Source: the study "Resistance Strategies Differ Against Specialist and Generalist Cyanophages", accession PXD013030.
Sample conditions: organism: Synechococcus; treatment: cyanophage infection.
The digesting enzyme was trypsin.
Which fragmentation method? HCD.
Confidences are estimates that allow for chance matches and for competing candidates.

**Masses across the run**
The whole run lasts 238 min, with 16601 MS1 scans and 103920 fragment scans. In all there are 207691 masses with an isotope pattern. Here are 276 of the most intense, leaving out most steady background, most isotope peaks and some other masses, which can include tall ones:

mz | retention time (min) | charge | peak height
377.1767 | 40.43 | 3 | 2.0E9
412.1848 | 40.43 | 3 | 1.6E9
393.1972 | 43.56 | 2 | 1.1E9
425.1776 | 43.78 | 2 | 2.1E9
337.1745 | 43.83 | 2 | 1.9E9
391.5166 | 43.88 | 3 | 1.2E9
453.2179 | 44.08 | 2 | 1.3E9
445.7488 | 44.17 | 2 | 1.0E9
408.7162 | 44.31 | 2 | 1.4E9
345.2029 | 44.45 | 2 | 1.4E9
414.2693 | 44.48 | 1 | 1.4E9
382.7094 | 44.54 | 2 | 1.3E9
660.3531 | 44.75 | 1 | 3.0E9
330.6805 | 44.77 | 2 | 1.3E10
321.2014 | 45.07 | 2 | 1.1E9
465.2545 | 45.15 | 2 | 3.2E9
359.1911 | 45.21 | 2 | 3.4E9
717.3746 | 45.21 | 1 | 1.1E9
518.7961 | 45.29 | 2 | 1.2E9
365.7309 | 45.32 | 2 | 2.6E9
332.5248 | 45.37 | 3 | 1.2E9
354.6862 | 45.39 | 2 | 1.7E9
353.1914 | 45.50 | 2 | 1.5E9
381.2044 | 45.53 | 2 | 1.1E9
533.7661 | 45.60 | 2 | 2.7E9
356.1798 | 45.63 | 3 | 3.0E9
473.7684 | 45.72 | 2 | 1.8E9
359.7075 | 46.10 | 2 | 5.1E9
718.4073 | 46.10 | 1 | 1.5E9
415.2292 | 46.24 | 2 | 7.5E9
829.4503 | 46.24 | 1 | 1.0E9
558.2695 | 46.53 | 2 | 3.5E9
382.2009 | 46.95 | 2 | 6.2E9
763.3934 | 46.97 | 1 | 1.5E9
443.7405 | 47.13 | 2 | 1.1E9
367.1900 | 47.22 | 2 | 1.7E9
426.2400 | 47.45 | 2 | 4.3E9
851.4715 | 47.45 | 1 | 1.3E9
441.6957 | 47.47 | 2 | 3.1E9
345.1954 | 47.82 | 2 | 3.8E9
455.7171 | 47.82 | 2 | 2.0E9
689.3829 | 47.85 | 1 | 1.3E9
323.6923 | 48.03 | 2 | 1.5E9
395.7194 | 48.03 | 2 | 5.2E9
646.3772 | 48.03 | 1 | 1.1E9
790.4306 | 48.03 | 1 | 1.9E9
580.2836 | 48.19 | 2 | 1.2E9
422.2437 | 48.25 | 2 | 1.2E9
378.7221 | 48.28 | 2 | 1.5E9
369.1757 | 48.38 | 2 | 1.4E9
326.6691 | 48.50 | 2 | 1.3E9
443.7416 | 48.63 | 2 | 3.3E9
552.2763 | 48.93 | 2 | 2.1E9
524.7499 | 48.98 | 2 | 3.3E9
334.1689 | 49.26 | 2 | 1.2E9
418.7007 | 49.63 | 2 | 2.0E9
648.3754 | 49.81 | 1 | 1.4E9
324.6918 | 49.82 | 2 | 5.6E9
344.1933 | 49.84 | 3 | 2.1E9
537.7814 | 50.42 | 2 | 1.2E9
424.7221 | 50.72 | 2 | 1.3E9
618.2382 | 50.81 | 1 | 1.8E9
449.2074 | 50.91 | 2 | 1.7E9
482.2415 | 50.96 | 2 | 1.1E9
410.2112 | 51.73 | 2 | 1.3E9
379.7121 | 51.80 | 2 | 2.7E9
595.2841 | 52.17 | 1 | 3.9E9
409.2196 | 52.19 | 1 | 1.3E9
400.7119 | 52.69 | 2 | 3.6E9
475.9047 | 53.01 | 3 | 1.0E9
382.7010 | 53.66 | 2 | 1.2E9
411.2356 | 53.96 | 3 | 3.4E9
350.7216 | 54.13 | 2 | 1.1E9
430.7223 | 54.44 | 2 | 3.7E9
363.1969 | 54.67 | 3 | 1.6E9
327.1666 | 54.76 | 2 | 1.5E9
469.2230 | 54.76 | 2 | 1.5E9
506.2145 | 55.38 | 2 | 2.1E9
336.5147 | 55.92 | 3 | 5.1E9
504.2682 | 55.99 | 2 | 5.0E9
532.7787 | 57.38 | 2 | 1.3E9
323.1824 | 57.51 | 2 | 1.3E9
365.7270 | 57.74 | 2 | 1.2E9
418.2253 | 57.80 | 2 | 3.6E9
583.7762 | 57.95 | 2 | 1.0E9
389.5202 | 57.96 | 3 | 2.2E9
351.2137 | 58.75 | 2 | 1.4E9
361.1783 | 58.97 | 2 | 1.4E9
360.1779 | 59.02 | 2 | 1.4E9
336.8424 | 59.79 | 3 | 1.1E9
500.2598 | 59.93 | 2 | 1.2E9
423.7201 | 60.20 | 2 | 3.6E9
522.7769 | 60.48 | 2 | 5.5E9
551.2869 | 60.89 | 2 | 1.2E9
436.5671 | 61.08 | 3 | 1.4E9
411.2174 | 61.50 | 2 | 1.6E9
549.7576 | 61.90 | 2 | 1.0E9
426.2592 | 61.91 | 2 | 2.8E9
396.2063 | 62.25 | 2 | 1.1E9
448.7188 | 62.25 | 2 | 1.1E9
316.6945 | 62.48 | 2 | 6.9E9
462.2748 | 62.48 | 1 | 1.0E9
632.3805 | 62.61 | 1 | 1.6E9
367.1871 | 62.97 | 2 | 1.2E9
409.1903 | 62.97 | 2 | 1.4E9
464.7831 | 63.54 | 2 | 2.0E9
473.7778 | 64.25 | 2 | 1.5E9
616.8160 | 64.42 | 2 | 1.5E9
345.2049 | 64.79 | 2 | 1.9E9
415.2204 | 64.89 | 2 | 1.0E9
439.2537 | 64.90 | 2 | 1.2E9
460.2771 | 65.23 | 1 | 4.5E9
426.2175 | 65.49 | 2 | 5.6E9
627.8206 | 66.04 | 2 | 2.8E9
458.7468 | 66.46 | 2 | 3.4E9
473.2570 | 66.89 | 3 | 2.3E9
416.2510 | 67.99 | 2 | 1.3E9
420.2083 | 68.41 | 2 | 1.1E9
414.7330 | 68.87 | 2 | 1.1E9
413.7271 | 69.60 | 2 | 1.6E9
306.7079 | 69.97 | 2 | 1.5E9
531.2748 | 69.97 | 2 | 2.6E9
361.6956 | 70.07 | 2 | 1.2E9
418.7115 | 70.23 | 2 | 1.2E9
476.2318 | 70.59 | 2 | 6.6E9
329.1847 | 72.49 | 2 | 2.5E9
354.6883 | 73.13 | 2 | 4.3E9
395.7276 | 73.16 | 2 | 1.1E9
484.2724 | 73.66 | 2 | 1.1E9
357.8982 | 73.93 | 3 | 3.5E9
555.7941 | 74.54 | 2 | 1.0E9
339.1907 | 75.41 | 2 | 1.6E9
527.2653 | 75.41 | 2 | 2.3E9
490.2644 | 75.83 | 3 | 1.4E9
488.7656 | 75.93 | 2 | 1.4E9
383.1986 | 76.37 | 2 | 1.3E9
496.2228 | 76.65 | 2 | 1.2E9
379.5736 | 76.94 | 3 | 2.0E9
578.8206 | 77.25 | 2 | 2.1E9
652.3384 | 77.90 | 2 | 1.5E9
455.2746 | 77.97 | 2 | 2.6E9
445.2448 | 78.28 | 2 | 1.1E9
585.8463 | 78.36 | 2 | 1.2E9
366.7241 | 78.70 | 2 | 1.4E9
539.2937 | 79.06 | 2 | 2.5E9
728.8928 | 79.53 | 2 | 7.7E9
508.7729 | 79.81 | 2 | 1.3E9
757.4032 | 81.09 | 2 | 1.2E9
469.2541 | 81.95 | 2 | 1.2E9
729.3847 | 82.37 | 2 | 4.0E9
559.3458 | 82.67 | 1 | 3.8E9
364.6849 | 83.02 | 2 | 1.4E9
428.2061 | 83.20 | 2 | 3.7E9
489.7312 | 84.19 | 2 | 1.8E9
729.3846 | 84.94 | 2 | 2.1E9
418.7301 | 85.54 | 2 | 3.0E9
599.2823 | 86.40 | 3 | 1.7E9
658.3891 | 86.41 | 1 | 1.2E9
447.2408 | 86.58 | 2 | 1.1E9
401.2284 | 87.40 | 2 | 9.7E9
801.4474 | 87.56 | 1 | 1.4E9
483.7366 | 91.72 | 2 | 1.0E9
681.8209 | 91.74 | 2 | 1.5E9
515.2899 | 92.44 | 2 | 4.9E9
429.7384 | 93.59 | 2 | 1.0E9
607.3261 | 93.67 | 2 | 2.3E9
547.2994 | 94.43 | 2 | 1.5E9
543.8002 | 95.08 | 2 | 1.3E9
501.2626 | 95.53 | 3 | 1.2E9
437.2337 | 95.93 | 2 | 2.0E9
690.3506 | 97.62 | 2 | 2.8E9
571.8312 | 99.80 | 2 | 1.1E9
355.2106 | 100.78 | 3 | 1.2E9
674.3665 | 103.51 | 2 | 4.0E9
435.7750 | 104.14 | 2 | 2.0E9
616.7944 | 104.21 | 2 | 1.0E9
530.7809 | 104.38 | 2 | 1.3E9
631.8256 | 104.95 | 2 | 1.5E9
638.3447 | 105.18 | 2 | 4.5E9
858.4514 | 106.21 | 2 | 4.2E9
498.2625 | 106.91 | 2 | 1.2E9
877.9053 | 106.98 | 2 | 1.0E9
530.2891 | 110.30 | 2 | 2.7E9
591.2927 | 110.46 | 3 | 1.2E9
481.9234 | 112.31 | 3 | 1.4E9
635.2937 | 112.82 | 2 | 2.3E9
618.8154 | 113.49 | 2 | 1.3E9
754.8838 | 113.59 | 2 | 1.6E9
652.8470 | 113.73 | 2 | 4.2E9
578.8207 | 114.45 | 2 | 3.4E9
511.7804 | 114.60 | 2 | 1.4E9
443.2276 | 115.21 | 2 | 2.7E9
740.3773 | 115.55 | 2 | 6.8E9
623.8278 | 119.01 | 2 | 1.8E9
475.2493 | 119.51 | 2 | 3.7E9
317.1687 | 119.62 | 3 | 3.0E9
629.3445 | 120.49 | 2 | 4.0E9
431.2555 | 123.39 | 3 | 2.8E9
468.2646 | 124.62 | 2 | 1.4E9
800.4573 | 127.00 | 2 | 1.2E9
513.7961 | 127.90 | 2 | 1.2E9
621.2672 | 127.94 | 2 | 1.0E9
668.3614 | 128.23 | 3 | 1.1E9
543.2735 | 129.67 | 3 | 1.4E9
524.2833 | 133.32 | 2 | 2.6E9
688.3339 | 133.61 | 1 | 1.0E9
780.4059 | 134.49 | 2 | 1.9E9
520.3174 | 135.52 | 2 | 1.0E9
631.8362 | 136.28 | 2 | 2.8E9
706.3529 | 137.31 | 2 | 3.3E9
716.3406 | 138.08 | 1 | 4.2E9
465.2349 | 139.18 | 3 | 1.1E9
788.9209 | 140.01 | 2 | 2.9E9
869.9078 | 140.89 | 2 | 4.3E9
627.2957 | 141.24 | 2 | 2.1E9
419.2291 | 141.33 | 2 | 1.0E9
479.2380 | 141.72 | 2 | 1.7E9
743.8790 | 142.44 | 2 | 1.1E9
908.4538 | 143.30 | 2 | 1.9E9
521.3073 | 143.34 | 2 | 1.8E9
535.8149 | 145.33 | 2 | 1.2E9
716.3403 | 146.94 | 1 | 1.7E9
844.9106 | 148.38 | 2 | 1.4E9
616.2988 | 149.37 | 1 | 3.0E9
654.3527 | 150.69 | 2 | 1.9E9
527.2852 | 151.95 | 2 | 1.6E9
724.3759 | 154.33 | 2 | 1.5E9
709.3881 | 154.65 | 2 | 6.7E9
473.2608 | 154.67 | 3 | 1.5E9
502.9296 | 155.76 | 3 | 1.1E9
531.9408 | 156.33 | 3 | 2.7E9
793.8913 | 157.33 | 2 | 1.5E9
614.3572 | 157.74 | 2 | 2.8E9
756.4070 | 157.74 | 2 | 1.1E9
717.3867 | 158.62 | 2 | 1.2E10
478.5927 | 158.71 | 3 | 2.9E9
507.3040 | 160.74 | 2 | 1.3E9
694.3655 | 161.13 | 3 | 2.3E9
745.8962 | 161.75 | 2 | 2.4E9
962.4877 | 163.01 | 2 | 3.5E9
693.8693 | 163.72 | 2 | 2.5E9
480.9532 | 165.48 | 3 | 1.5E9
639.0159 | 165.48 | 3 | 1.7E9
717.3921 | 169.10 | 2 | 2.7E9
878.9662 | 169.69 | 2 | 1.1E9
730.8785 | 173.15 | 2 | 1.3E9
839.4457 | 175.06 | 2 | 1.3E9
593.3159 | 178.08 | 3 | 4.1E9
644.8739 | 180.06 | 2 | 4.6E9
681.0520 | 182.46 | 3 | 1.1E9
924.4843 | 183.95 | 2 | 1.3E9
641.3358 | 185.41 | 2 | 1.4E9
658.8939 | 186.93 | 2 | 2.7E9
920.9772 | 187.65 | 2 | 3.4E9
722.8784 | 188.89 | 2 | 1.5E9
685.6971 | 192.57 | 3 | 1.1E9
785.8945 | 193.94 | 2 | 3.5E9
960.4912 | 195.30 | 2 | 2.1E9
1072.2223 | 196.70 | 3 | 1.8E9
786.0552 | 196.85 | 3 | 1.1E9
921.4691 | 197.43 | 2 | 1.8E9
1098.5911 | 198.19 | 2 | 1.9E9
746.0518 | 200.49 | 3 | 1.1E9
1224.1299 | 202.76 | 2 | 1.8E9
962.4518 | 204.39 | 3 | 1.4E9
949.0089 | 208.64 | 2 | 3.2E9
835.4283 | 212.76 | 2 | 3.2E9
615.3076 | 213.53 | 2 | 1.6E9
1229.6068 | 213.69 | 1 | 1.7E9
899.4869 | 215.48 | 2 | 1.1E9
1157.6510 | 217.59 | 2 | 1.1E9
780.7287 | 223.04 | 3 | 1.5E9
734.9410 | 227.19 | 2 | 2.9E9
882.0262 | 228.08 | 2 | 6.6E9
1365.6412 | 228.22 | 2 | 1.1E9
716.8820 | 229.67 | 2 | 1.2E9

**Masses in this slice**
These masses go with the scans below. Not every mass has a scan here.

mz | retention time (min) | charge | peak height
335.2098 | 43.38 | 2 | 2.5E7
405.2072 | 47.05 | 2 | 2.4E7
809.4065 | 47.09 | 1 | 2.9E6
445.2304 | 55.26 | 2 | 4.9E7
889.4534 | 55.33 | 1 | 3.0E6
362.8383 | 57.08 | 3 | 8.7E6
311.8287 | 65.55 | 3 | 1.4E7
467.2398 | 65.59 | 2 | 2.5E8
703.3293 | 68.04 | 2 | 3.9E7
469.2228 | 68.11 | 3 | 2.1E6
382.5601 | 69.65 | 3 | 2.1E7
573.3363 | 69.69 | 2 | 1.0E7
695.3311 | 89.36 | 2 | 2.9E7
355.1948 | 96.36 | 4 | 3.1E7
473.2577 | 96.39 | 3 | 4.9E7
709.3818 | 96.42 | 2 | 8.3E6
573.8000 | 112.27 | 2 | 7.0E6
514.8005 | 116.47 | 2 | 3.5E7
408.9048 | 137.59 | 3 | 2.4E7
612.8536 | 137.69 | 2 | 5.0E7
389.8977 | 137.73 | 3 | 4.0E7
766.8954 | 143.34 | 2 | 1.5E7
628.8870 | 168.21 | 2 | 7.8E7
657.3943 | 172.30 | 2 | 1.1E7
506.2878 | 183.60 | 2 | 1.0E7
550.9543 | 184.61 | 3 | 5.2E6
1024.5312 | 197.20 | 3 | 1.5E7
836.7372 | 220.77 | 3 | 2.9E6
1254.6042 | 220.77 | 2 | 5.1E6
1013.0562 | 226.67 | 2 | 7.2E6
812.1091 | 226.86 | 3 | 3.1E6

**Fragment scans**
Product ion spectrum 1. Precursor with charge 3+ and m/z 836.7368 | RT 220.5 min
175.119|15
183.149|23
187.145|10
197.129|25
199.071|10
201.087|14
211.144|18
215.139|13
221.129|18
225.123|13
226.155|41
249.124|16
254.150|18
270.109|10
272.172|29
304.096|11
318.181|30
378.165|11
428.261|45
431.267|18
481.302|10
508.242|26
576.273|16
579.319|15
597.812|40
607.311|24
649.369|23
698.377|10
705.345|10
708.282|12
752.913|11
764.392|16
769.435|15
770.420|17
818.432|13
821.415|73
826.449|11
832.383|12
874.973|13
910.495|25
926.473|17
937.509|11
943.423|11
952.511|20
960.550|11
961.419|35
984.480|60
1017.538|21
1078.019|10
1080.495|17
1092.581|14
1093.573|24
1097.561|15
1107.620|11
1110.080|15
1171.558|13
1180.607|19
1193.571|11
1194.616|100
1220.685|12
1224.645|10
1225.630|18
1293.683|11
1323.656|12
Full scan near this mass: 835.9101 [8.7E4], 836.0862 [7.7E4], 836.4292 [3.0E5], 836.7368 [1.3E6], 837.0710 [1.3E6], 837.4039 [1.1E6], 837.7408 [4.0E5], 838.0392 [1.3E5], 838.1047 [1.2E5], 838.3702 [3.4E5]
Likeliest peptide: [Gln->pyro-Glu]-QLEPGVFSGSEAEPLYGDTYLPR [99%]
Assignments: {"y10": 1194.616, "y7": 821.415, "y8": 984.480, "y10++": 597.812, "y2": 272.172, "b5": 508.242, "a2": 197.129, "b6": 607.311, "y5": 649.369, "internal-PGV": 254.150, "y6": 764.392, "y1": 175.119, "y9": 1097.561, "b2": 225.123, "y11": 1323.656, "y20++": 1078.019}

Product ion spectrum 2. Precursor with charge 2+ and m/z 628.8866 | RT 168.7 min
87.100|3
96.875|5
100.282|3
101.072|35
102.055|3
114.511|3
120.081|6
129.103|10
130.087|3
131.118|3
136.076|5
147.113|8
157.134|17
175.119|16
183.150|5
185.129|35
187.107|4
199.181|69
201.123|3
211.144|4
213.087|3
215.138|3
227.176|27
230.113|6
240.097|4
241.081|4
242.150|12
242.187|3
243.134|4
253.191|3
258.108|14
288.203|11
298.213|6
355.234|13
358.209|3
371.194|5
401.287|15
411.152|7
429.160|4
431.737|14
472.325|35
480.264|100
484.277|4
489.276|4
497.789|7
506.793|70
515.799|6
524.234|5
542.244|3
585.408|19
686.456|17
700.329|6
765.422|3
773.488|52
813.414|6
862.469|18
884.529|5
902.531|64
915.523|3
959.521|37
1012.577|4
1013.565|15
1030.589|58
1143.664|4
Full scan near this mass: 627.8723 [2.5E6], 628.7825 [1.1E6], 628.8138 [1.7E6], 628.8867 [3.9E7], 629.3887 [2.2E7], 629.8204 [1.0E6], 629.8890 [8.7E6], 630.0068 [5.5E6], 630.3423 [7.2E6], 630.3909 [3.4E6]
Likeliest peptide: LLQESTLALLR [90%]
Assignments: {"y9-H2O++": 506.793, "a2": 199.181, "y8": 902.531, "y9": 1030.589, "y7": 773.488, "Q immonium": 101.072, "y4": 472.325, "internal-LA": 185.129, "b2": 227.176, "y5": 585.408, "y6": 686.456, "internal-LA-CO": 157.134, "y1": 175.119, "y9-NH3": 1013.565, "y3": 401.287, "internal-QE": 258.108, "b3": 355.234, "internal-LQ": 242.150, "y2": 288.203, "y9++": 515.799, "internal-QE-CO": 230.113, "internal-LAL": 298.213, "internal-LQE": 371.194, "y8-H2O": 884.529, "b4": 484.277, "internal-QE-H2O": 240.097, "y9-H2O": 1012.577, "y10": 1143.664, "E immonium": 102.055, "internal-TL": 215.138}

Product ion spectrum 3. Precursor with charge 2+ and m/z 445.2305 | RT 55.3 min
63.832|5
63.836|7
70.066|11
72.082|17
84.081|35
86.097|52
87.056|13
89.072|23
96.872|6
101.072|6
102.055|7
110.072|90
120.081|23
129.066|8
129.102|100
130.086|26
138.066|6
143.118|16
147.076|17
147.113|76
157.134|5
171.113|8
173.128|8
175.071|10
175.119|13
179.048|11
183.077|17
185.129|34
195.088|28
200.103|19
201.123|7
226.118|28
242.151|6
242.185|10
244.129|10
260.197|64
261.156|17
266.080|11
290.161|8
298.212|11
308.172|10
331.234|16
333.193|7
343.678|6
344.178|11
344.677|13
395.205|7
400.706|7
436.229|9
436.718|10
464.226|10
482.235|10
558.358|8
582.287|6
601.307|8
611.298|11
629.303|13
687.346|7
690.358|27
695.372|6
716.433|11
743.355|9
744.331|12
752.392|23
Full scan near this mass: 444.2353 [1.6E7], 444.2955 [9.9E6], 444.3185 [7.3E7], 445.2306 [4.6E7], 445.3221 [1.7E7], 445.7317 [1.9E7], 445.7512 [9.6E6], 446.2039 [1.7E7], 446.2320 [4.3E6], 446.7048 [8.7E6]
Likeliest peptide: HGLSSFNK [99%]
Assignments: {"y1-H2O": 129.102, "H immonium": 110.072, "y1": 147.113, "L/I immonium": 86.097, "K-NH3 immonium": 84.081, "b2": 195.088, "y1-NH3": 130.086, "y7": 752.392, "F immonium": 120.081, "internal-SS-CO": 147.076, "y2": 261.156, "internal-GL-CO": 143.118, "b6": 629.303, "N immonium": 87.056, "b6-H2O": 611.298, "b3": 308.172, "b5": 482.235, "b5-H2O": 464.226, "y2-NH3": 244.129, "internal-SS": 175.071, "precursor-NH3++": 436.718, "precursor-H2O++": 436.229, "a6": 601.307, "b3-H2O": 290.161, "internal-GL": 171.113, "internal-LS-CO": 173.128, "internal-LS": 201.123, "b4": 395.205, "y6": 695.372, "y5": 582.287}

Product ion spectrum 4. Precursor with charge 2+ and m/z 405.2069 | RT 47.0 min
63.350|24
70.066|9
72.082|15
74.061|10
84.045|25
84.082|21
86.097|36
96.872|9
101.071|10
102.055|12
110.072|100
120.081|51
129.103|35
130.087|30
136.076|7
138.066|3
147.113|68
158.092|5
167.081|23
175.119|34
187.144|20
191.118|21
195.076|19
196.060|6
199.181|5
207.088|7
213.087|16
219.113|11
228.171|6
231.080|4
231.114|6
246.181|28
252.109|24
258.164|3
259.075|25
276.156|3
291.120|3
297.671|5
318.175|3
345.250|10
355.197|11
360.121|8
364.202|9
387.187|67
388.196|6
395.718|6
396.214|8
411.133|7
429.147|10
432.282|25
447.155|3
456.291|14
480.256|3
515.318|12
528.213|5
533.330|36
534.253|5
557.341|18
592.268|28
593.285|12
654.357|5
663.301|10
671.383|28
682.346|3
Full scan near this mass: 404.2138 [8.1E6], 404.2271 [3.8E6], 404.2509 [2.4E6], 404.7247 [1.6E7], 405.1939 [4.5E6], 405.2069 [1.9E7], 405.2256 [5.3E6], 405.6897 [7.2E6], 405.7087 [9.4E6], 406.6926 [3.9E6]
Likeliest peptide: EM[Oxidation]TSVVK [99%]
Assignments: {"y1": 147.113, "y5": 533.330, "y1-H2O": 129.103, "y1-NH3": 130.087, "y2": 246.181, "y4": 432.282, "E-H2O immonium": 84.045, "b2-H2O": 259.075, "K-NH3 immonium": 84.082, "b2-CH4SO": 213.087, "V immonium": 72.082, "a1": 102.055, "y5-H2O": 515.318, "y3": 345.250, "b6": 663.301, "T immonium": 74.061, "b3-H2O": 360.121, "y2-H2O": 228.171, "y5-H2O++": 258.164, "b4-H2O": 447.155}

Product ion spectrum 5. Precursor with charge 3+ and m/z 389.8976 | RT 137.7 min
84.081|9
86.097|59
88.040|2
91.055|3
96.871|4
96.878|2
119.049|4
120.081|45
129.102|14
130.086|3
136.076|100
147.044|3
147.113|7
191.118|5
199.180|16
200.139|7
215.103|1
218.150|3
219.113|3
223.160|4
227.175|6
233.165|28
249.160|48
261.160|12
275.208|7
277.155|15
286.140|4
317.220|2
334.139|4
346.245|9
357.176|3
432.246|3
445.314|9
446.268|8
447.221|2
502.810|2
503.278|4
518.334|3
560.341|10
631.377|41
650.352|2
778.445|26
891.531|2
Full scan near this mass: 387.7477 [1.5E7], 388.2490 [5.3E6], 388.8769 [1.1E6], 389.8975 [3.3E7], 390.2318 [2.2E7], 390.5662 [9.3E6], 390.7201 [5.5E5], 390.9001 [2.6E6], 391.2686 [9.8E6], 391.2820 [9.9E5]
Likeliest peptide: YLLFADVAKK [99%]
Assignments: {"Y immonium": 136.076, "L/I immonium": 86.097, "a2": 249.160, "F immonium": 120.081, "y6": 631.377, "internal-LF-CO": 233.165, "y7": 778.445, "internal-LL-CO": 199.180, "b2": 277.155, "y1-H2O": 129.102, "internal-LF": 261.160, "y5": 560.341, "y3": 346.245, "y4": 445.314, "K-NH3 immonium": 84.081, "y8++": 446.268, "internal-AK": 200.139, "y2": 275.208, "y1": 147.113, "internal-LL": 227.175, "internal-FA-CO": 191.118, "internal-ADV": 286.140, "internal-FAD": 334.139, "y4++": 223.160, "y1-NH3": 130.086, "internal-ADVA": 357.176, "internal-FA": 219.113, "D immonium": 88.040, "y8": 891.531, "y9++": 502.810, "internal-LFAD": 447.221, "internal-DV": 215.103}

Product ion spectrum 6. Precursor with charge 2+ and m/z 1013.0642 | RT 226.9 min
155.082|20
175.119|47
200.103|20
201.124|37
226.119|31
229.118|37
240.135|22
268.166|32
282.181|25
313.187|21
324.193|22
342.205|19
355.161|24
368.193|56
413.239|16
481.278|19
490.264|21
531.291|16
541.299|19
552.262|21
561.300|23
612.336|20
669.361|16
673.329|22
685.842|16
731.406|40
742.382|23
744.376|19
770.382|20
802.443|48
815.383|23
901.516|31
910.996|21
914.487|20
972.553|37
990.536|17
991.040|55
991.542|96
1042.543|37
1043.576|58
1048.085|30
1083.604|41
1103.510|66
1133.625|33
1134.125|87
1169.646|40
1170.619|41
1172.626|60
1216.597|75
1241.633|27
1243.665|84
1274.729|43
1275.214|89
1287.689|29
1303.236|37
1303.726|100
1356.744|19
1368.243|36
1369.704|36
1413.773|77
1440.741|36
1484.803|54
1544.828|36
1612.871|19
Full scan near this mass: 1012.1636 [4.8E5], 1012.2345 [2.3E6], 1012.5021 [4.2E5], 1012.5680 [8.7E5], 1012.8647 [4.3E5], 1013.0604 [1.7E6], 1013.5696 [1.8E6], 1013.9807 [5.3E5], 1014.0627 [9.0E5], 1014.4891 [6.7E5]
Likeliest peptide: EVLAQAGLAEAAVAGLASIDR [90%]
Assignments: {"y13": 1243.665, "y15": 1413.773, "y12": 1172.626, "y11": 1043.576, "y16": 1484.803, "y8": 802.443, "y1": 175.119, "y7": 731.406, "y10": 972.553, "a2": 201.124, "b2": 229.118, "y9": 901.516, "y5": 561.300, "b3-H2O": 324.193, "internal-LAQ": 313.187, "y4": 490.264, "b6": 612.336, "y17": 1612.871, "b3": 342.205, "b5": 541.299, "y14": 1356.744, "b4": 413.239, "b7": 669.361}

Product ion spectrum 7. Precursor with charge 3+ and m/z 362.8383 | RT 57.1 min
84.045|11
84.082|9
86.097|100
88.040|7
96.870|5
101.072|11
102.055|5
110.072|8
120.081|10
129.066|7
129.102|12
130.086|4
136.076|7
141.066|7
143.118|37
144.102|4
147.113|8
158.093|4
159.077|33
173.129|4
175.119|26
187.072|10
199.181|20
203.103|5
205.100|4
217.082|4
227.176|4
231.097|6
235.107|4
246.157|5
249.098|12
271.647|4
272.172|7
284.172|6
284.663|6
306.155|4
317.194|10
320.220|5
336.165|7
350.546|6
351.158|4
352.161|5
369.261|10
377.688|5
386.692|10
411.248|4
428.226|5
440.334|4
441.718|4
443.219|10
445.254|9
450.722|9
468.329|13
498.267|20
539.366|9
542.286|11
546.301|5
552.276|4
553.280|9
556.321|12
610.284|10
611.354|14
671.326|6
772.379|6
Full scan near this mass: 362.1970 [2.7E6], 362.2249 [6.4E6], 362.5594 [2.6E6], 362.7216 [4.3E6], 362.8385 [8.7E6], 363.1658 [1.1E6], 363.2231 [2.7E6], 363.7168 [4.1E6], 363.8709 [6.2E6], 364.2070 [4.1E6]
Likeliest peptide: DAGATEVHMR [99%]
Assignments: {"a2": 159.077, "y1": 175.119, "y4": 542.286, "E-H2O immonium": 84.045, "b2": 187.072, "y6++": 386.692, "y3": 443.219, "y8++": 450.722, "H immonium": 110.072, "y5++": 336.165, "a1": 88.040, "y5": 671.326, "y6": 772.379, "E immonium": 102.055, "y6-H2O++": 377.688, "y2": 306.155, "y1-NH3": 158.093, "y8-H2O++": 441.718, "y4++": 271.647}

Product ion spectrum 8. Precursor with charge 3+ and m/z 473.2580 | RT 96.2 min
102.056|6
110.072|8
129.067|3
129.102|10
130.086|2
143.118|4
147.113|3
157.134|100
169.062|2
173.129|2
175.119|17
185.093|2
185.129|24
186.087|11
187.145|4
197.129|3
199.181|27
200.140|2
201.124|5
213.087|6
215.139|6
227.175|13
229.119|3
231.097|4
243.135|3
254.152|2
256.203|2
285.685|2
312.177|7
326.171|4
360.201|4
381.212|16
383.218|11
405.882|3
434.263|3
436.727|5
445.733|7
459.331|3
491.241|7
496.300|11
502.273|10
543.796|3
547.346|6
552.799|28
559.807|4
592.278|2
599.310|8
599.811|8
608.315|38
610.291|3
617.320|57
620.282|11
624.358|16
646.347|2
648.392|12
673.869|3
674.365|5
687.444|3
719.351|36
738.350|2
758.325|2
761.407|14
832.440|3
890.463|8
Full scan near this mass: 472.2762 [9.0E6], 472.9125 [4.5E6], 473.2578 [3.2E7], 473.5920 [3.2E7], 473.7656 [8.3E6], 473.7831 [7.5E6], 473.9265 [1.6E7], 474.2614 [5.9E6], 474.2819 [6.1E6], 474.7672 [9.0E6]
Likeliest peptide: AIETLEHQLAHR [99%]
Assignments: {"a2": 157.134, "y10++": 617.320, "y10-H2O++": 608.315, "y9++": 552.799, "b2": 185.129, "y1": 175.119, "y6++": 381.212, "y5": 624.358, "y3": 383.218, "y4": 496.300, "y8++": 502.273, "H immonium": 110.072, "y7": 890.463, "y2": 312.177, "y7++": 445.733, "internal-TL": 215.139, "E immonium": 102.056, "internal-ET-H2O": 213.087, "y7-H2O++": 436.727, "internal-TL-CO": 187.145, "internal-ET": 231.097, "internal-TL-H2O": 197.129, "internal-IE": 243.135, "y9-H2O++": 543.796, "y11++": 673.869}

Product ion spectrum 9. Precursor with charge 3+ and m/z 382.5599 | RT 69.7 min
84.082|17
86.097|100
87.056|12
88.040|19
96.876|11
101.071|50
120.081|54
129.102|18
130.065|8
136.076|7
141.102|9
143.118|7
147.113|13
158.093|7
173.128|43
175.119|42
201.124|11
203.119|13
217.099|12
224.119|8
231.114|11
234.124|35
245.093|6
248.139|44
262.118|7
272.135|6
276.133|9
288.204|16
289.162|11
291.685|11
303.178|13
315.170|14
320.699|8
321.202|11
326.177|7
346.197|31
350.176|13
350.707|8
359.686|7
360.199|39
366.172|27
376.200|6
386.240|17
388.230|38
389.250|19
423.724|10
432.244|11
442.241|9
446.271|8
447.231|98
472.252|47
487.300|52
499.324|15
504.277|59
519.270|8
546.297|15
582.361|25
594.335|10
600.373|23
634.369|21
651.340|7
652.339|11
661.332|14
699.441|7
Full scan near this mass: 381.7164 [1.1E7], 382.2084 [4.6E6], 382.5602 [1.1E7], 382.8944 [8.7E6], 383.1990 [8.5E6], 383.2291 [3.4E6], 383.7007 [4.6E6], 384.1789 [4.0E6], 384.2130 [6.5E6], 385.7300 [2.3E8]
Likeliest peptide: KGSLITVSGGAR [99%]
Assignments: {"L/I immonium": 86.097, "y5": 447.231, "y1": 175.119, "y4": 360.199, "b6-H2O": 582.361, "b6": 600.373, "b4": 386.240, "K-NH3 immonium": 84.082, "b5": 499.324, "y6": 546.297, "y7-H2O++": 315.170, "y3": 303.178, "b6-H2O++": 291.685, "y5++": 224.119, "b7": 699.441, "y1-NH3": 158.093}

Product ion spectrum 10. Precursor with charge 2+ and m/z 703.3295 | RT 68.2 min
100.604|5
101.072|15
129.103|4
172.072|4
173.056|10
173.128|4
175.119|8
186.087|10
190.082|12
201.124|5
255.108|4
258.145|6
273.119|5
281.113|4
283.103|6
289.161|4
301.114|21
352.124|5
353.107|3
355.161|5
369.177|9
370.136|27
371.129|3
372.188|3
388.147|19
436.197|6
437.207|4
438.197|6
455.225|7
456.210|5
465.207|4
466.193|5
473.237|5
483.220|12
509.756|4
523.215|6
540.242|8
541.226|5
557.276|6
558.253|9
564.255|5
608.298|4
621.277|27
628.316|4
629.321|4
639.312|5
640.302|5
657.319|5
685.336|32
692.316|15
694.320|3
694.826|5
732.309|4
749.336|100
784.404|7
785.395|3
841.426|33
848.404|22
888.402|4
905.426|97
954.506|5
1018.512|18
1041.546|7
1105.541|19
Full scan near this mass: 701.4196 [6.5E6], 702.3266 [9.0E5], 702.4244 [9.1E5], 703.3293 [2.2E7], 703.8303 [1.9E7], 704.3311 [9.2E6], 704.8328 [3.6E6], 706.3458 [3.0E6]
Likeliest peptide: DGQSLGVGAGQM[Oxidation]NR [99%]
Assignments: {"y7": 749.336, "y9": 905.426, "y9-CH4SO": 841.426, "y7-CH4SO": 685.336, "y5": 621.277, "b4-H2O": 370.136, "y8": 848.404, "b3": 301.114, "b4": 388.147, "y11": 1105.541, "y10": 1018.512, "Q immonium": 101.072, "y6": 692.316, "b5-H2O": 483.220, "internal-GQ": 186.087, "b2": 173.056, "b6": 558.253, "b6-H2O": 540.242, "y1": 175.119, "y11-CH4SO": 1041.546, "y8-CH4SO": 784.404, "b3-H2O": 283.103, "internal-SLG": 258.145, "y3": 436.197, "y5-CH4SO": 557.276, "b7": 657.319, "b7-H2O": 639.312, "internal-SL": 201.124, "a3": 273.119, "b6-NH3": 541.226, "y10-CH4SO": 954.506, "precursor-H2O++ isotope": 694.826, "y4": 564.255, "a7": 629.321, "y2": 289.161, "y6-CH4SO": 628.316, "y9-NH3": 888.402, "y12-H2O++": 608.298, "y7-NH3": 732.309, "internal-SL-CO": 173.128, "y10++": 509.756, "precursor-H2O++": 694.320}

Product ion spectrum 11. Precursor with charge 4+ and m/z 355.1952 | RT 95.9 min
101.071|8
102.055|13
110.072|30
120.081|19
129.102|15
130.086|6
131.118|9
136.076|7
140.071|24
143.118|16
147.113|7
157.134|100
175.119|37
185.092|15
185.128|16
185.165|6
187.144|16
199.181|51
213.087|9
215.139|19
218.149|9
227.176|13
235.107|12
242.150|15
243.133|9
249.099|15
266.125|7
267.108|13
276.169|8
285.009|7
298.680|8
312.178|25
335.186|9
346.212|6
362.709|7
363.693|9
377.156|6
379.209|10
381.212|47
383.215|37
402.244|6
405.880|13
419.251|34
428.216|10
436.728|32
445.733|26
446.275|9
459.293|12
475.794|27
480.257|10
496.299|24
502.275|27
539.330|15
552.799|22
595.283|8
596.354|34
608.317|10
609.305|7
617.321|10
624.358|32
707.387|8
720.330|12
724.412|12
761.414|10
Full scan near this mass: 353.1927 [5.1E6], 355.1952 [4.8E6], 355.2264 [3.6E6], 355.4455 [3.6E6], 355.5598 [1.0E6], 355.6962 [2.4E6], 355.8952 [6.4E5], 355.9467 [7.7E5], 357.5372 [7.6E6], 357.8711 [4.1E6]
The same neutral mass as scan 8, in a different charge state and at about the same time. Shared peaks include that scan's y3, y4, y5, y6++, y7++, y8++, y9++ and y10++.
Likeliest peptide: AIETLEHQLAHR [99%]
Assignments: {"a2": 157.134, "y6++": 381.212, "y3": 383.215, "y1": 175.119, "y7-H2O++": 436.728, "y5": 624.358, "H immonium": 110.072, "y8++": 502.275, "y7++": 445.733, "y2": 312.178, "y4": 496.299, "y9++": 552.799, "internal-TL": 215.139, "internal-TL-CO": 187.144, "b2": 185.128, "internal-EH-H2O": 249.099, "internal-QL": 242.150, "E immonium": 102.055, "internal-EH": 267.108, "internal-HQL": 379.209, "y10-H2O++": 608.317, "y6": 761.414, "y10++": 617.321, "internal-IE": 243.133, "y8+++": 335.186, "Q immonium": 101.071, "internal-HQ": 266.125}

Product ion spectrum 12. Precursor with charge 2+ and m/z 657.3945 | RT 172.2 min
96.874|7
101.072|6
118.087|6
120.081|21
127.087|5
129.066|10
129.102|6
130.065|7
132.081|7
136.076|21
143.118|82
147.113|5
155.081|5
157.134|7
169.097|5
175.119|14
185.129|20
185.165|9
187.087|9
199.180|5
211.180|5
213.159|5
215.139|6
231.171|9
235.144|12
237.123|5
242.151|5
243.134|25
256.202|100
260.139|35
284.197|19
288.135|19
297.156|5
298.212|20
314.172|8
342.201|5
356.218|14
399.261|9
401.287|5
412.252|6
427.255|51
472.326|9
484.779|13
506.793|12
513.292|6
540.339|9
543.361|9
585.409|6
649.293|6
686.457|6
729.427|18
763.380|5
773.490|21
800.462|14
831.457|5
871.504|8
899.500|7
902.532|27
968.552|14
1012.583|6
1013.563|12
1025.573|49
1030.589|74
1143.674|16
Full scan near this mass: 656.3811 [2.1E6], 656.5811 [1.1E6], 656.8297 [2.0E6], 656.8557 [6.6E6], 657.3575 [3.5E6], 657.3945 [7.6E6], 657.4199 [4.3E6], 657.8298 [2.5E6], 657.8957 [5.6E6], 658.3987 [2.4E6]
Against scan 2, this peptide measures about 57.02 Da heavier. Recurring here: that scan's y3, y4, y5, y6, y7, y8, y9 and y10. Shifted by that mass: scan 2's b2 to 284.197, b3 to 412.252.
Likeliest peptide: [Carbamidomethyl]-LLQESTLALLR [65%]; none of these [35%]
Assignments: {"a2": 256.202, "a1": 143.118, "y9": 1030.589, "y8": 902.532, "y7": 773.490, "internal-LA": 185.129, "internal-LAL": 298.212, "b2": 284.197, "y10": 1143.674, "y1": 175.119, "y9-H2O++": 506.793, "y9-NH3": 1013.563, "y4": 472.326, "internal-TLAL": 399.261, "internal-LA-CO": 157.134, "y6": 686.457, "Q immonium": 101.072, "internal-TL": 215.139, "y5": 585.409, "b3": 412.252, "y9-H2O": 1012.583, "internal-LQ": 242.151, "y3": 401.287}

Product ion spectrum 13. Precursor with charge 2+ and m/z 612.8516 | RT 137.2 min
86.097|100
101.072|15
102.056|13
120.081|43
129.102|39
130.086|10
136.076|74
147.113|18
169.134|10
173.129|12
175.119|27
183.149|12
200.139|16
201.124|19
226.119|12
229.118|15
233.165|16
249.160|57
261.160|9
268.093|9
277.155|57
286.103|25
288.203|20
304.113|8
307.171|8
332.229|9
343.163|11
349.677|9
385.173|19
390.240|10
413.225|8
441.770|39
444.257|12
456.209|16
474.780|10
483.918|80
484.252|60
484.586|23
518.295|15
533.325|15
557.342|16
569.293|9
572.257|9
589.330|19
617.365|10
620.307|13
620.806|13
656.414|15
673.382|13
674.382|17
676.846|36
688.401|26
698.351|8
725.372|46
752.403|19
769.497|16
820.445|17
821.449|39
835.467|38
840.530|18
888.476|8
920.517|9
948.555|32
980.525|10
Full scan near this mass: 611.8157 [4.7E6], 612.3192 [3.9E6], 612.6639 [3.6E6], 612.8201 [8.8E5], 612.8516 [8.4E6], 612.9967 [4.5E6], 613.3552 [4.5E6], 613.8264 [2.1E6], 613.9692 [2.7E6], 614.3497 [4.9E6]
Against scan 5, the neutral mass is about 57.02 Da heavier. Shared peaks include that scan's b2 and y1. Moved by the same mass: that scan's y2 to 332.229, y5 to 617.365, y6 to 688.401, y7 to 835.467, y8 to 948.555.
Likeliest peptide: YLLFADVAK[Carbamidomethyl]K [90%]
Assignments: {"L/I immonium": 86.097, "Y immonium": 136.076, "b2": 277.155, "a2": 249.160, "F immonium": 120.081, "y1-H2O": 129.102, "y7": 835.467, "y8": 948.555, "y6": 688.401, "y1": 147.113, "y5": 617.365, "y8++": 474.780, "y1-NH3": 130.086, "b3": 390.240, "y2": 332.229}

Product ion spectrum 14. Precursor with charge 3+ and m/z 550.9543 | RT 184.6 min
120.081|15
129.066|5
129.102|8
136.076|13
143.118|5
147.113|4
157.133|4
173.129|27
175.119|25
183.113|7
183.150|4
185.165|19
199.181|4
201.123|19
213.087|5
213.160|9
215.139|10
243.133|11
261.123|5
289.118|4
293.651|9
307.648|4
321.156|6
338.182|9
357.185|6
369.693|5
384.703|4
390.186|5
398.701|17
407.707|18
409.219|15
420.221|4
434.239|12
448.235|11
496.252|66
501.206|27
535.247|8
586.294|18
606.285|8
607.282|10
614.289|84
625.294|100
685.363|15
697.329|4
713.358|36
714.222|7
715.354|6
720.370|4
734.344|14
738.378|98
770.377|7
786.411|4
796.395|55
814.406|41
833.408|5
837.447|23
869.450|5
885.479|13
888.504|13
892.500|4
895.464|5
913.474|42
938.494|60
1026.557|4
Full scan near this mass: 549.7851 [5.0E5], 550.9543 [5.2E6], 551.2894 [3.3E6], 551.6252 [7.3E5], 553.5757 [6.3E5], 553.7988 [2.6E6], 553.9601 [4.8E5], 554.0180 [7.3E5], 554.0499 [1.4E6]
Likeliest peptide: DRDNLVTVIESAYR [99%]
Assignments: {"y5": 625.294, "y6": 738.378, "b5": 614.289, "y4": 496.252, "y8": 938.494, "b7-H2O": 796.395, "b8": 913.474, "b7": 814.406, "b6": 713.358, "internal-VT-CO": 173.129, "b4": 501.206, "y1": 175.119, "y7": 837.447, "internal-LV-CO": 185.165, "internal-VT": 201.123, "b7++": 407.707, "a5": 586.294, "b7-H2O++": 398.701, "a6": 685.363, "y3": 409.219, "a8": 885.479, "Y immonium": 136.076, "internal-IE": 243.133, "b8-H2O++": 448.235, "internal-IE-CO": 215.139, "y5-H2O": 607.282, "internal-LV": 213.160, "y2": 338.182, "internal-VT-H2O": 183.113, "b6++": 357.185, "y2-NH3": 321.156, "b8-H2O": 895.464, "y6++": 369.693, "b5++": 307.648, "y6-H2O": 720.370, "b9": 1026.557, "a7": 786.411}

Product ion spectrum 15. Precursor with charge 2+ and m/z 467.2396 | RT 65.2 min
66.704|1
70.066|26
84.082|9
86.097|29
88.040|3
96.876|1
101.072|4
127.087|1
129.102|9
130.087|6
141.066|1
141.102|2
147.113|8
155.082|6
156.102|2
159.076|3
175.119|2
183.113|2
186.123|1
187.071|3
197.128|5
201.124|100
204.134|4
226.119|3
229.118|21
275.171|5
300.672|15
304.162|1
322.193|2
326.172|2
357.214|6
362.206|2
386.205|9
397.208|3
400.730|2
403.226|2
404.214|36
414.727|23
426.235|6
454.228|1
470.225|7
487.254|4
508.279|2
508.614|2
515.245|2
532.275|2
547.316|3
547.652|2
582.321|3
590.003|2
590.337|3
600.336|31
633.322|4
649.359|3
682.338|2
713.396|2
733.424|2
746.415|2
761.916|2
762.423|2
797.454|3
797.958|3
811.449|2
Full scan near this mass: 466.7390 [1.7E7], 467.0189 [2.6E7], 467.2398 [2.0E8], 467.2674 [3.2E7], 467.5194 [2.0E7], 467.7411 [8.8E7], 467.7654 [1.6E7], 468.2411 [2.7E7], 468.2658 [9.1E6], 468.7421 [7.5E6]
Likeliest peptide: GEITEVER as its M+1 isotope [90%]
Assignments: {"L/I immonium": 86.097, "y3-NH3": 386.205, "y5": 633.322, "b2": 187.071, "a2": 159.076, "y1": 175.119, "y4": 532.275, "y3": 403.226, "y6": 746.415, "y4-NH3": 515.245, "y2": 304.162}

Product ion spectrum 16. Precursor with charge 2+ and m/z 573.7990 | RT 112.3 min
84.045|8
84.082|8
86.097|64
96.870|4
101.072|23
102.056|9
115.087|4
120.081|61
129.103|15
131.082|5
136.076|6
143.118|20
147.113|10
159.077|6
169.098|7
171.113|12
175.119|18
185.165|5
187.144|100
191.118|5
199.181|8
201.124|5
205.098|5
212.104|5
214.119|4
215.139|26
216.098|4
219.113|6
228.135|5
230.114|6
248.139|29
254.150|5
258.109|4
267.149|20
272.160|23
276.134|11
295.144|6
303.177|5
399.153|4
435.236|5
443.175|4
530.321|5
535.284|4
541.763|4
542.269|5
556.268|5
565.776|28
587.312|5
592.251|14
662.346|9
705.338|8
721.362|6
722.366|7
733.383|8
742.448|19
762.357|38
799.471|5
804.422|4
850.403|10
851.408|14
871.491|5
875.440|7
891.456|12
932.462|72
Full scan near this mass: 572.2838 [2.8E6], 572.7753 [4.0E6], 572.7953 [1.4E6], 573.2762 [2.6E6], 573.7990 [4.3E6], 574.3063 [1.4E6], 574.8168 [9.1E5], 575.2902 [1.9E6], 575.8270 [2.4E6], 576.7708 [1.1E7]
Likeliest peptide: TIGLGIC[Carbamidomethyl]EQR [99%]
Assignments: {"a2": 187.144, "y8": 932.462, "L/I immonium": 86.097, "y6": 762.357, "b2": 215.139, "Q immonium": 101.072, "b3": 272.160, "internal-IG-CO": 143.118, "y1": 175.119, "y4": 592.251, "internal-IG": 171.113, "E immonium": 102.056, "y5": 705.338, "E-H2O immonium": 84.045, "y7": 875.440, "internal-EQ-CO": 230.114, "y2": 303.177, "internal-GLG": 228.135, "b3-H2O": 254.150, "internal-EQ": 258.109}

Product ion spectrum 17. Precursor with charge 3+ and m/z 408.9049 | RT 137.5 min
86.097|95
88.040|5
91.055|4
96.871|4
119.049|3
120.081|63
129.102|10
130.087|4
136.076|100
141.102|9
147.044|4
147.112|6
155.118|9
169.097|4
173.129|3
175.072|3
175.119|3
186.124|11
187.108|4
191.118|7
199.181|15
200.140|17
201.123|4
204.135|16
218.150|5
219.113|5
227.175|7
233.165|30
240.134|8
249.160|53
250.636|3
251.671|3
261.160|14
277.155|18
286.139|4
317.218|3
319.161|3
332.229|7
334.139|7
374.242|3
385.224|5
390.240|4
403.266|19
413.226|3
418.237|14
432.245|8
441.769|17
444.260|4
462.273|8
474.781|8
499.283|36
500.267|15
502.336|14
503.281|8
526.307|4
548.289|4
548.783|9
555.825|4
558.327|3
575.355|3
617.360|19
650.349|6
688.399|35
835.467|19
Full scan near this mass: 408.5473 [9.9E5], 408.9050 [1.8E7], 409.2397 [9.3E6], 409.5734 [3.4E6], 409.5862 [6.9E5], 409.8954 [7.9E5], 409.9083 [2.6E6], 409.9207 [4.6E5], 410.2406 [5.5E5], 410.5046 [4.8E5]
Likeliest peptide: YLLFADVAK[Carbamidomethyl]K [45%]; YLLFADVAKK[Carbamidomethyl] [30%]; none of these [25%]
These differ only in where the modification sits.
Assignments (first sequence): {"Y immonium": 136.076, "L/I immonium": 86.097, "F immonium": 120.081, "a2": 249.160, "y6": 688.399, "internal-LF-CO": 233.165, "y5": 617.360, "y7": 835.467, "y3": 403.266, "b2": 277.155, "internal-LL-CO": 199.181, "y4": 502.336, "internal-LF": 261.160, "y7++": 418.237, "y1-H2O": 129.102, "y8++": 474.781, "internal-FA-CO": 191.118, "y2": 332.229, "internal-FAD": 334.139, "internal-LL": 227.175, "y1": 147.112, "D immonium": 88.040, "internal-FA": 219.113, "b3": 390.240, "internal-ADV": 286.139, "y1-NH3": 130.087, "internal-LLF": 374.242, "y4++": 251.671}

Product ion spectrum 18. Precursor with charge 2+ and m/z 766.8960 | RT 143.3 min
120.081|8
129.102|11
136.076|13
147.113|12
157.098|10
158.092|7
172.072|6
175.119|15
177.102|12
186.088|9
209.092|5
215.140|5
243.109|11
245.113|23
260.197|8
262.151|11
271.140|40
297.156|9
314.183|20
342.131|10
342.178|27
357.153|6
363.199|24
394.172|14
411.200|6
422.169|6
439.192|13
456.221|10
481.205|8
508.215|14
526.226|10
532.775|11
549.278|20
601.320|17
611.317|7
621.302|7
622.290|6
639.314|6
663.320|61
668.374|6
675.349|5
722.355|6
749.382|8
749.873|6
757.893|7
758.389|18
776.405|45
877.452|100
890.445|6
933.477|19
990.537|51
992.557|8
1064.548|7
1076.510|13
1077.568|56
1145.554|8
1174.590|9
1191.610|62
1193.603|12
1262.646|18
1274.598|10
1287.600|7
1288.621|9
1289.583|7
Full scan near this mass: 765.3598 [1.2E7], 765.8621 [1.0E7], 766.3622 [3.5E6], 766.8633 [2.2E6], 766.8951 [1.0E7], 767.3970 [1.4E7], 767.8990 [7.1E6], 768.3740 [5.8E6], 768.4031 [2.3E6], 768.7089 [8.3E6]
Likeliest peptide: VGNANSLTINWTSR [99%]
Assignments: {"y7": 877.452, "y10": 1191.610, "y5": 663.320, "y9": 1077.568, "y8": 990.537, "y6": 776.405, "b3": 271.140, "b4": 342.178, "y3": 363.199, "y4": 549.278, "a4": 314.183, "y11": 1262.646, "y1": 175.119, "b5-NH3": 439.192, "y2": 262.151, "internal-GNA": 243.109, "a2": 129.102, "b2": 157.098, "b6-NH3": 526.226, "b5": 456.221, "internal-NA": 186.088, "y10-NH3": 1174.590, "y1-NH3": 158.092, "precursor-H2O++": 757.893, "b7-NH3": 639.314, "internal-GNAN": 357.153, "internal-GN": 172.072, "internal-LT": 215.140}

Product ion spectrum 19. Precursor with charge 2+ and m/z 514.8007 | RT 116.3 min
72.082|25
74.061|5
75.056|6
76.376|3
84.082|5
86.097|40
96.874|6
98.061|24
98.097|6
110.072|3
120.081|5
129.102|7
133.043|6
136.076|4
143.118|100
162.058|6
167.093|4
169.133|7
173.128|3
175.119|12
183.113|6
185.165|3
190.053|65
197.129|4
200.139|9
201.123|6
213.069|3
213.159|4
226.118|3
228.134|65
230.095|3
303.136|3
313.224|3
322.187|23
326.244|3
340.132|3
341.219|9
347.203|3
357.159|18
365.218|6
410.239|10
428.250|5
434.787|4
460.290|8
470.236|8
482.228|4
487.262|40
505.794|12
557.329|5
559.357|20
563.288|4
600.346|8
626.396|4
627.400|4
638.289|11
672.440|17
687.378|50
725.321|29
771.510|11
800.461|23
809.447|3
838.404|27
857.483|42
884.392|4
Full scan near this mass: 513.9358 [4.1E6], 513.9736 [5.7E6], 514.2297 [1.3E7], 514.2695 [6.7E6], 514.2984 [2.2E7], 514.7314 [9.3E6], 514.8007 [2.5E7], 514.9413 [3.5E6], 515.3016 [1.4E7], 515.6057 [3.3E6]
Likeliest peptide: C[Carbamidomethyl]PVIVLTAR [99%]
Assignments: {"L/I immonium": 86.097, "V immonium": 72.082, "y5": 559.357, "b3": 357.159, "y6": 672.440, "y1": 175.119, "precursor-H2O++": 505.794, "y7": 771.510, "b4": 470.236, "y4": 460.290, "a1": 133.043, "T immonium": 74.061, "y8++": 434.787, "y3": 347.203, "internal-IVL": 326.244, "a2": 230.095}

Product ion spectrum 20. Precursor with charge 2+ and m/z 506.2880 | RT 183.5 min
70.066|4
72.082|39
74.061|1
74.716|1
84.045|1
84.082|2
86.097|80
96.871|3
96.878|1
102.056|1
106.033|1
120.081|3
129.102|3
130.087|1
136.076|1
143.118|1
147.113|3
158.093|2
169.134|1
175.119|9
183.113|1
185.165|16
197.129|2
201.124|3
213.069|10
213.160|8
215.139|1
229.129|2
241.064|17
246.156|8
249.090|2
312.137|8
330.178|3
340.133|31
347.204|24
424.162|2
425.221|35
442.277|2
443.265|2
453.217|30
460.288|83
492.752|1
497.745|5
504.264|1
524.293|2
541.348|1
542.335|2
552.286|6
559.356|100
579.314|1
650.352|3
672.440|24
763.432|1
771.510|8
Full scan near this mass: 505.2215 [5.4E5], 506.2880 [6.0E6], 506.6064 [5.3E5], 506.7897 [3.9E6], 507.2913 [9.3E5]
Compared with scan 19, this peptide measures about 17.03 Da lighter. Shared peaks include that scan's y1, y3, y4, y5, y6 and y7. Moved by the same mass: scan 19's b3 to 340.133, b4 to 453.217.
Likeliest peptide: C[Pyro-carbamidomethyl]PVIVLTAR [75%]; none of these [25%]
Assignments: {"y5": 559.356, "y4": 460.288, "L/I immonium": 86.097, "V immonium": 72.082, "a4": 425.221, "b3": 340.133, "b4": 453.217, "y3": 347.204, "y6": 672.440, "b2": 241.064, "internal-VI-CO": 185.165, "a2": 213.069, "y1": 175.119, "internal-VI": 213.160, "a3": 312.137, "y7": 771.510, "y2": 246.156, "b5": 552.286, "P immonium": 70.066, "y3-NH3": 330.178, "y4-H2O": 442.277, "a5": 524.293, "y4-NH3": 443.265, "y2-NH3": 229.129, "internal-PV": 197.129, "y5-NH3": 542.335, "y1-NH3": 158.093, "T immonium": 74.061, "y5-H2O": 541.348, "internal-LT": 215.139, "internal-PV-CO": 169.134}

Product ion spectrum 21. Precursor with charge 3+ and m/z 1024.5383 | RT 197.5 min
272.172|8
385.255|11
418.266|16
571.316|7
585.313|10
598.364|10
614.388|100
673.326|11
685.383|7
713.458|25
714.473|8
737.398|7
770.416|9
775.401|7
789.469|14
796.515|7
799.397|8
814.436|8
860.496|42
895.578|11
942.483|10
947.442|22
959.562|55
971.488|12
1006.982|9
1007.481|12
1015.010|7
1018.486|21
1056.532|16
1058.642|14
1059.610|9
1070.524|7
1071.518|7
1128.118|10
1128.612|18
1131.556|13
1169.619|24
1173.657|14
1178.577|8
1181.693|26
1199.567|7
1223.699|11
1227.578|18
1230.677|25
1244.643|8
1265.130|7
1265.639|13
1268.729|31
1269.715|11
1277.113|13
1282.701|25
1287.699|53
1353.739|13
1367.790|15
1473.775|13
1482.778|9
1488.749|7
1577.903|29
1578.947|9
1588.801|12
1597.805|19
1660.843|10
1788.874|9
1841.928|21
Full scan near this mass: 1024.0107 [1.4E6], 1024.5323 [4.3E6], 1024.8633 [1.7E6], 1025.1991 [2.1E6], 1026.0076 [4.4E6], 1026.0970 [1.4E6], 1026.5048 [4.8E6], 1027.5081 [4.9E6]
Likeliest peptide: VKQELSEQNLLAEDWGGDVVM[Oxidation]VPVSAIK as its M+1 isotope [99%]
Assignments: {"y6": 614.388, "y9": 959.562, "y13": 1287.699, "y8": 860.496, "b11": 1282.701, "y7": 713.458, "y12": 1230.677, "b10": 1169.619, "b14": 1597.805, "b9": 1056.532, "y4": 418.266, "y11": 1173.657, "y10": 1058.642, "y14": 1473.775, "b12": 1353.739, "b18++ isotope": 1007.481, "y15": 1588.801, "y13-CH4SO": 1223.699, "b8": 942.483, "b5": 598.364, "b10++": 585.313, "b13": 1482.778, "y17": 1788.874, "b18++": 1006.982, "b7": 814.436, "b14++": 799.397, "b6": 685.383, "y14++": 737.398}

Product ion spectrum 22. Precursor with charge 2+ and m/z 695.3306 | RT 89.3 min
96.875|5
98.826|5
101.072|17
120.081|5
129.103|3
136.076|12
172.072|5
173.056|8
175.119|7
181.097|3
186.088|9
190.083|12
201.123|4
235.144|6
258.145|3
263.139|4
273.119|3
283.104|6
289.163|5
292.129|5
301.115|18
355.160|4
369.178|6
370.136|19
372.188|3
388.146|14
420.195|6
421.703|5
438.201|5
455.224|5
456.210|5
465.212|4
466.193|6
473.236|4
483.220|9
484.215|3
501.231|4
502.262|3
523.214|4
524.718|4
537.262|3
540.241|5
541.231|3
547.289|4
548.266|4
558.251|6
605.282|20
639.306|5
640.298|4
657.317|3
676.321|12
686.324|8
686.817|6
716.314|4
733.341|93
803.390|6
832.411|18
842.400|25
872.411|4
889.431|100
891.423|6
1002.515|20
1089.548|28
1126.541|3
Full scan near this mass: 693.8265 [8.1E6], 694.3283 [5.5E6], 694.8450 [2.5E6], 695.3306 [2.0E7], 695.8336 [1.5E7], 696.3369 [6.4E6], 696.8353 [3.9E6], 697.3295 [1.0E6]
Compared with scan 10, this peptide measures about 16.00 Da lighter. The peaks in common include that scan's b2, b3, b4, b6, b7, y1 and y2. Shifted by that mass: scan 10's y4 to 548.266, y5 to 605.282, y6 to 676.321, y7 to 733.341, y8 to 832.411.
Likeliest peptide: DGQSLGVGAGQMNR [99%]
Assignments: {"y9": 889.431, "y7": 733.341, "y11": 1089.548, "b10": 842.400, "y10": 1002.515, "y5": 605.282, "b4-H2O": 370.136, "b3": 301.115, "y8": 832.411, "Q immonium": 101.072, "b4": 388.146, "y6": 676.321, "internal-GQ": 186.088, "b5-H2O": 483.220, "b2": 173.056, "precursor-H2O++": 686.324, "y1": 175.119, "b3-H2O": 283.104, "b6": 558.251, "precursor-NH3++": 686.817, "b6-H2O": 540.241, "b7-H2O": 639.306, "y2": 289.163, "a5": 473.236, "y9-NH3": 872.411, "b7-NH3": 640.298, "b5": 501.231, "y7-NH3": 716.314, "internal-SL": 201.123, "y4": 548.266, "b7": 657.317, "internal-SLG": 258.145, "b6-NH3": 541.231, "a3": 273.119}

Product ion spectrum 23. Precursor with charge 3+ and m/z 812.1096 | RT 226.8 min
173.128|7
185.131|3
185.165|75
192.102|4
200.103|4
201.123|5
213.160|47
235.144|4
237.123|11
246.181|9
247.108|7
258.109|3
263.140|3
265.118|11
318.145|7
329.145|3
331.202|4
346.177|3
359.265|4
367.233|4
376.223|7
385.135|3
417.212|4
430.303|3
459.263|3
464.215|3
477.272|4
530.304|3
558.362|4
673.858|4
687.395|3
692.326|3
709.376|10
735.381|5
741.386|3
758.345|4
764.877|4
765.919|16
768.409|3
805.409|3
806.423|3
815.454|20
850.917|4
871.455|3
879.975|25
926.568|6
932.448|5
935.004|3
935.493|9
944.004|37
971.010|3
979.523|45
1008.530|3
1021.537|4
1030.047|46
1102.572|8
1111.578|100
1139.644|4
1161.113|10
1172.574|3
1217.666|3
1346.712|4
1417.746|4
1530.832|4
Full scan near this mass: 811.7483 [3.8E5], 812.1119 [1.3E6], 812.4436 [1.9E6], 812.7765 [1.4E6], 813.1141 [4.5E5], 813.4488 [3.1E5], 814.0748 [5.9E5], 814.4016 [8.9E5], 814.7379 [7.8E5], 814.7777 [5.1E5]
Likeliest peptide: IVYTAQEVLAETC[Carbamidomethyl]RLEQALVK [99%]
Assignments: {"y19++": 1111.578, "a2": 185.165, "b2": 213.160, "y18++": 1030.047, "y17++": 979.523, "y16++": 944.004, "y15++": 879.975, "y14++": 815.454, "y13++": 765.919, "internal-YT": 265.118, "internal-YT-CO": 237.123, "y12++": 709.376, "y20++": 1161.113, "y2": 246.181, "y16-NH3++": 935.493, "y19-H2O++": 1102.572, "b3": 376.223, "internal-YT-H2O": 247.108, "y13": 1530.832, "y3": 359.265, "y11++": 673.858, "y5": 558.362, "y18-NH3++": 1021.537, "y12": 1417.746, "internal-AQ": 200.103, "b4": 477.272, "internal-VY-CO": 235.144, "y11": 1346.712, "y4": 430.303, "b7": 805.409, "internal-QE": 258.109, "precursor-NH3+++": 806.423, "y10": 1217.666, "y17-NH3++": 971.010, "y19+++": 741.386, "y15-NH3++": 871.455, "internal-AQE": 329.145, "internal-YTAQ": 464.215, "y16-H2O++": 935.004, "b4-H2O": 459.263, "internal-VY": 263.140}

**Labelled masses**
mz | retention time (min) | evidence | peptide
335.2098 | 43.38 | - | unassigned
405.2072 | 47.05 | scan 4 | EM[Oxidation]TSVVK
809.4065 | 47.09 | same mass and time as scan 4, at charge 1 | EM[Oxidation]TSVVK
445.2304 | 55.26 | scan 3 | HGLSSFNK
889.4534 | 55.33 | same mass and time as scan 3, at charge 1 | HGLSSFNK
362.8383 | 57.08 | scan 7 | DAGATEVHMR
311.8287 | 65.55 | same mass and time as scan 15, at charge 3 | GEITEVER as its M+1 isotope
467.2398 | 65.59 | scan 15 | GEITEVER as its M+1 isotope
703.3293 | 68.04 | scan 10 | DGQSLGVGAGQM[Oxidation]NR
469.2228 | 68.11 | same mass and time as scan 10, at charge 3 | DGQSLGVGAGQM[Oxidation]NR
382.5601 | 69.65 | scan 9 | KGSLITVSGGAR
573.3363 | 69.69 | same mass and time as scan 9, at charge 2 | KGSLITVSGGAR
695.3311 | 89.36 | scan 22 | DGQSLGVGAGQMNR
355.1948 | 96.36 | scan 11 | AIETLEHQLAHR
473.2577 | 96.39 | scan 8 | AIETLEHQLAHR
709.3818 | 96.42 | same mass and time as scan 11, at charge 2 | AIETLEHQLAHR
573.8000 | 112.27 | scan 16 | TIGLGIC[Carbamidomethyl]EQR
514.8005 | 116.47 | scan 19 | C[Carbamidomethyl]PVIVLTAR
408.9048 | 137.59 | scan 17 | YLLFADVAK[Carbamidomethyl]K (only a guess)
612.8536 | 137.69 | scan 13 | YLLFADVAK[Carbamidomethyl]K
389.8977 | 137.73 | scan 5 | YLLFADVAKK
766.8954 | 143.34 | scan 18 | VGNANSLTINWTSR
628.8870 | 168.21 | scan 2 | LLQESTLALLR
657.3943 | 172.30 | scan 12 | [Carbamidomethyl]-LLQESTLALLR (uncertain)
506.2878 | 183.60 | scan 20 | C[Pyro-carbamidomethyl]PVIVLTAR (uncertain)
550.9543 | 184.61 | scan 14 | DRDNLVTVIESAYR
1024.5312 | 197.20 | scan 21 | VKQELSEQNLLAEDWGGDVVM[Oxidation]VPVSAIK as its M+1 isotope
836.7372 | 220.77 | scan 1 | [Gln->pyro-Glu]-QLEPGVFSGSEAEPLYGDTYLPR
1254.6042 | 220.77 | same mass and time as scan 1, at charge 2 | [Gln->pyro-Glu]-QLEPGVFSGSEAEPLYGDTYLPR
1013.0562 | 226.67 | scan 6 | EVLAQAGLAEAAVAGLASIDR
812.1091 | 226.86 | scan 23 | IVYTAQEVLAETC[Carbamidomethyl]RLEQALVK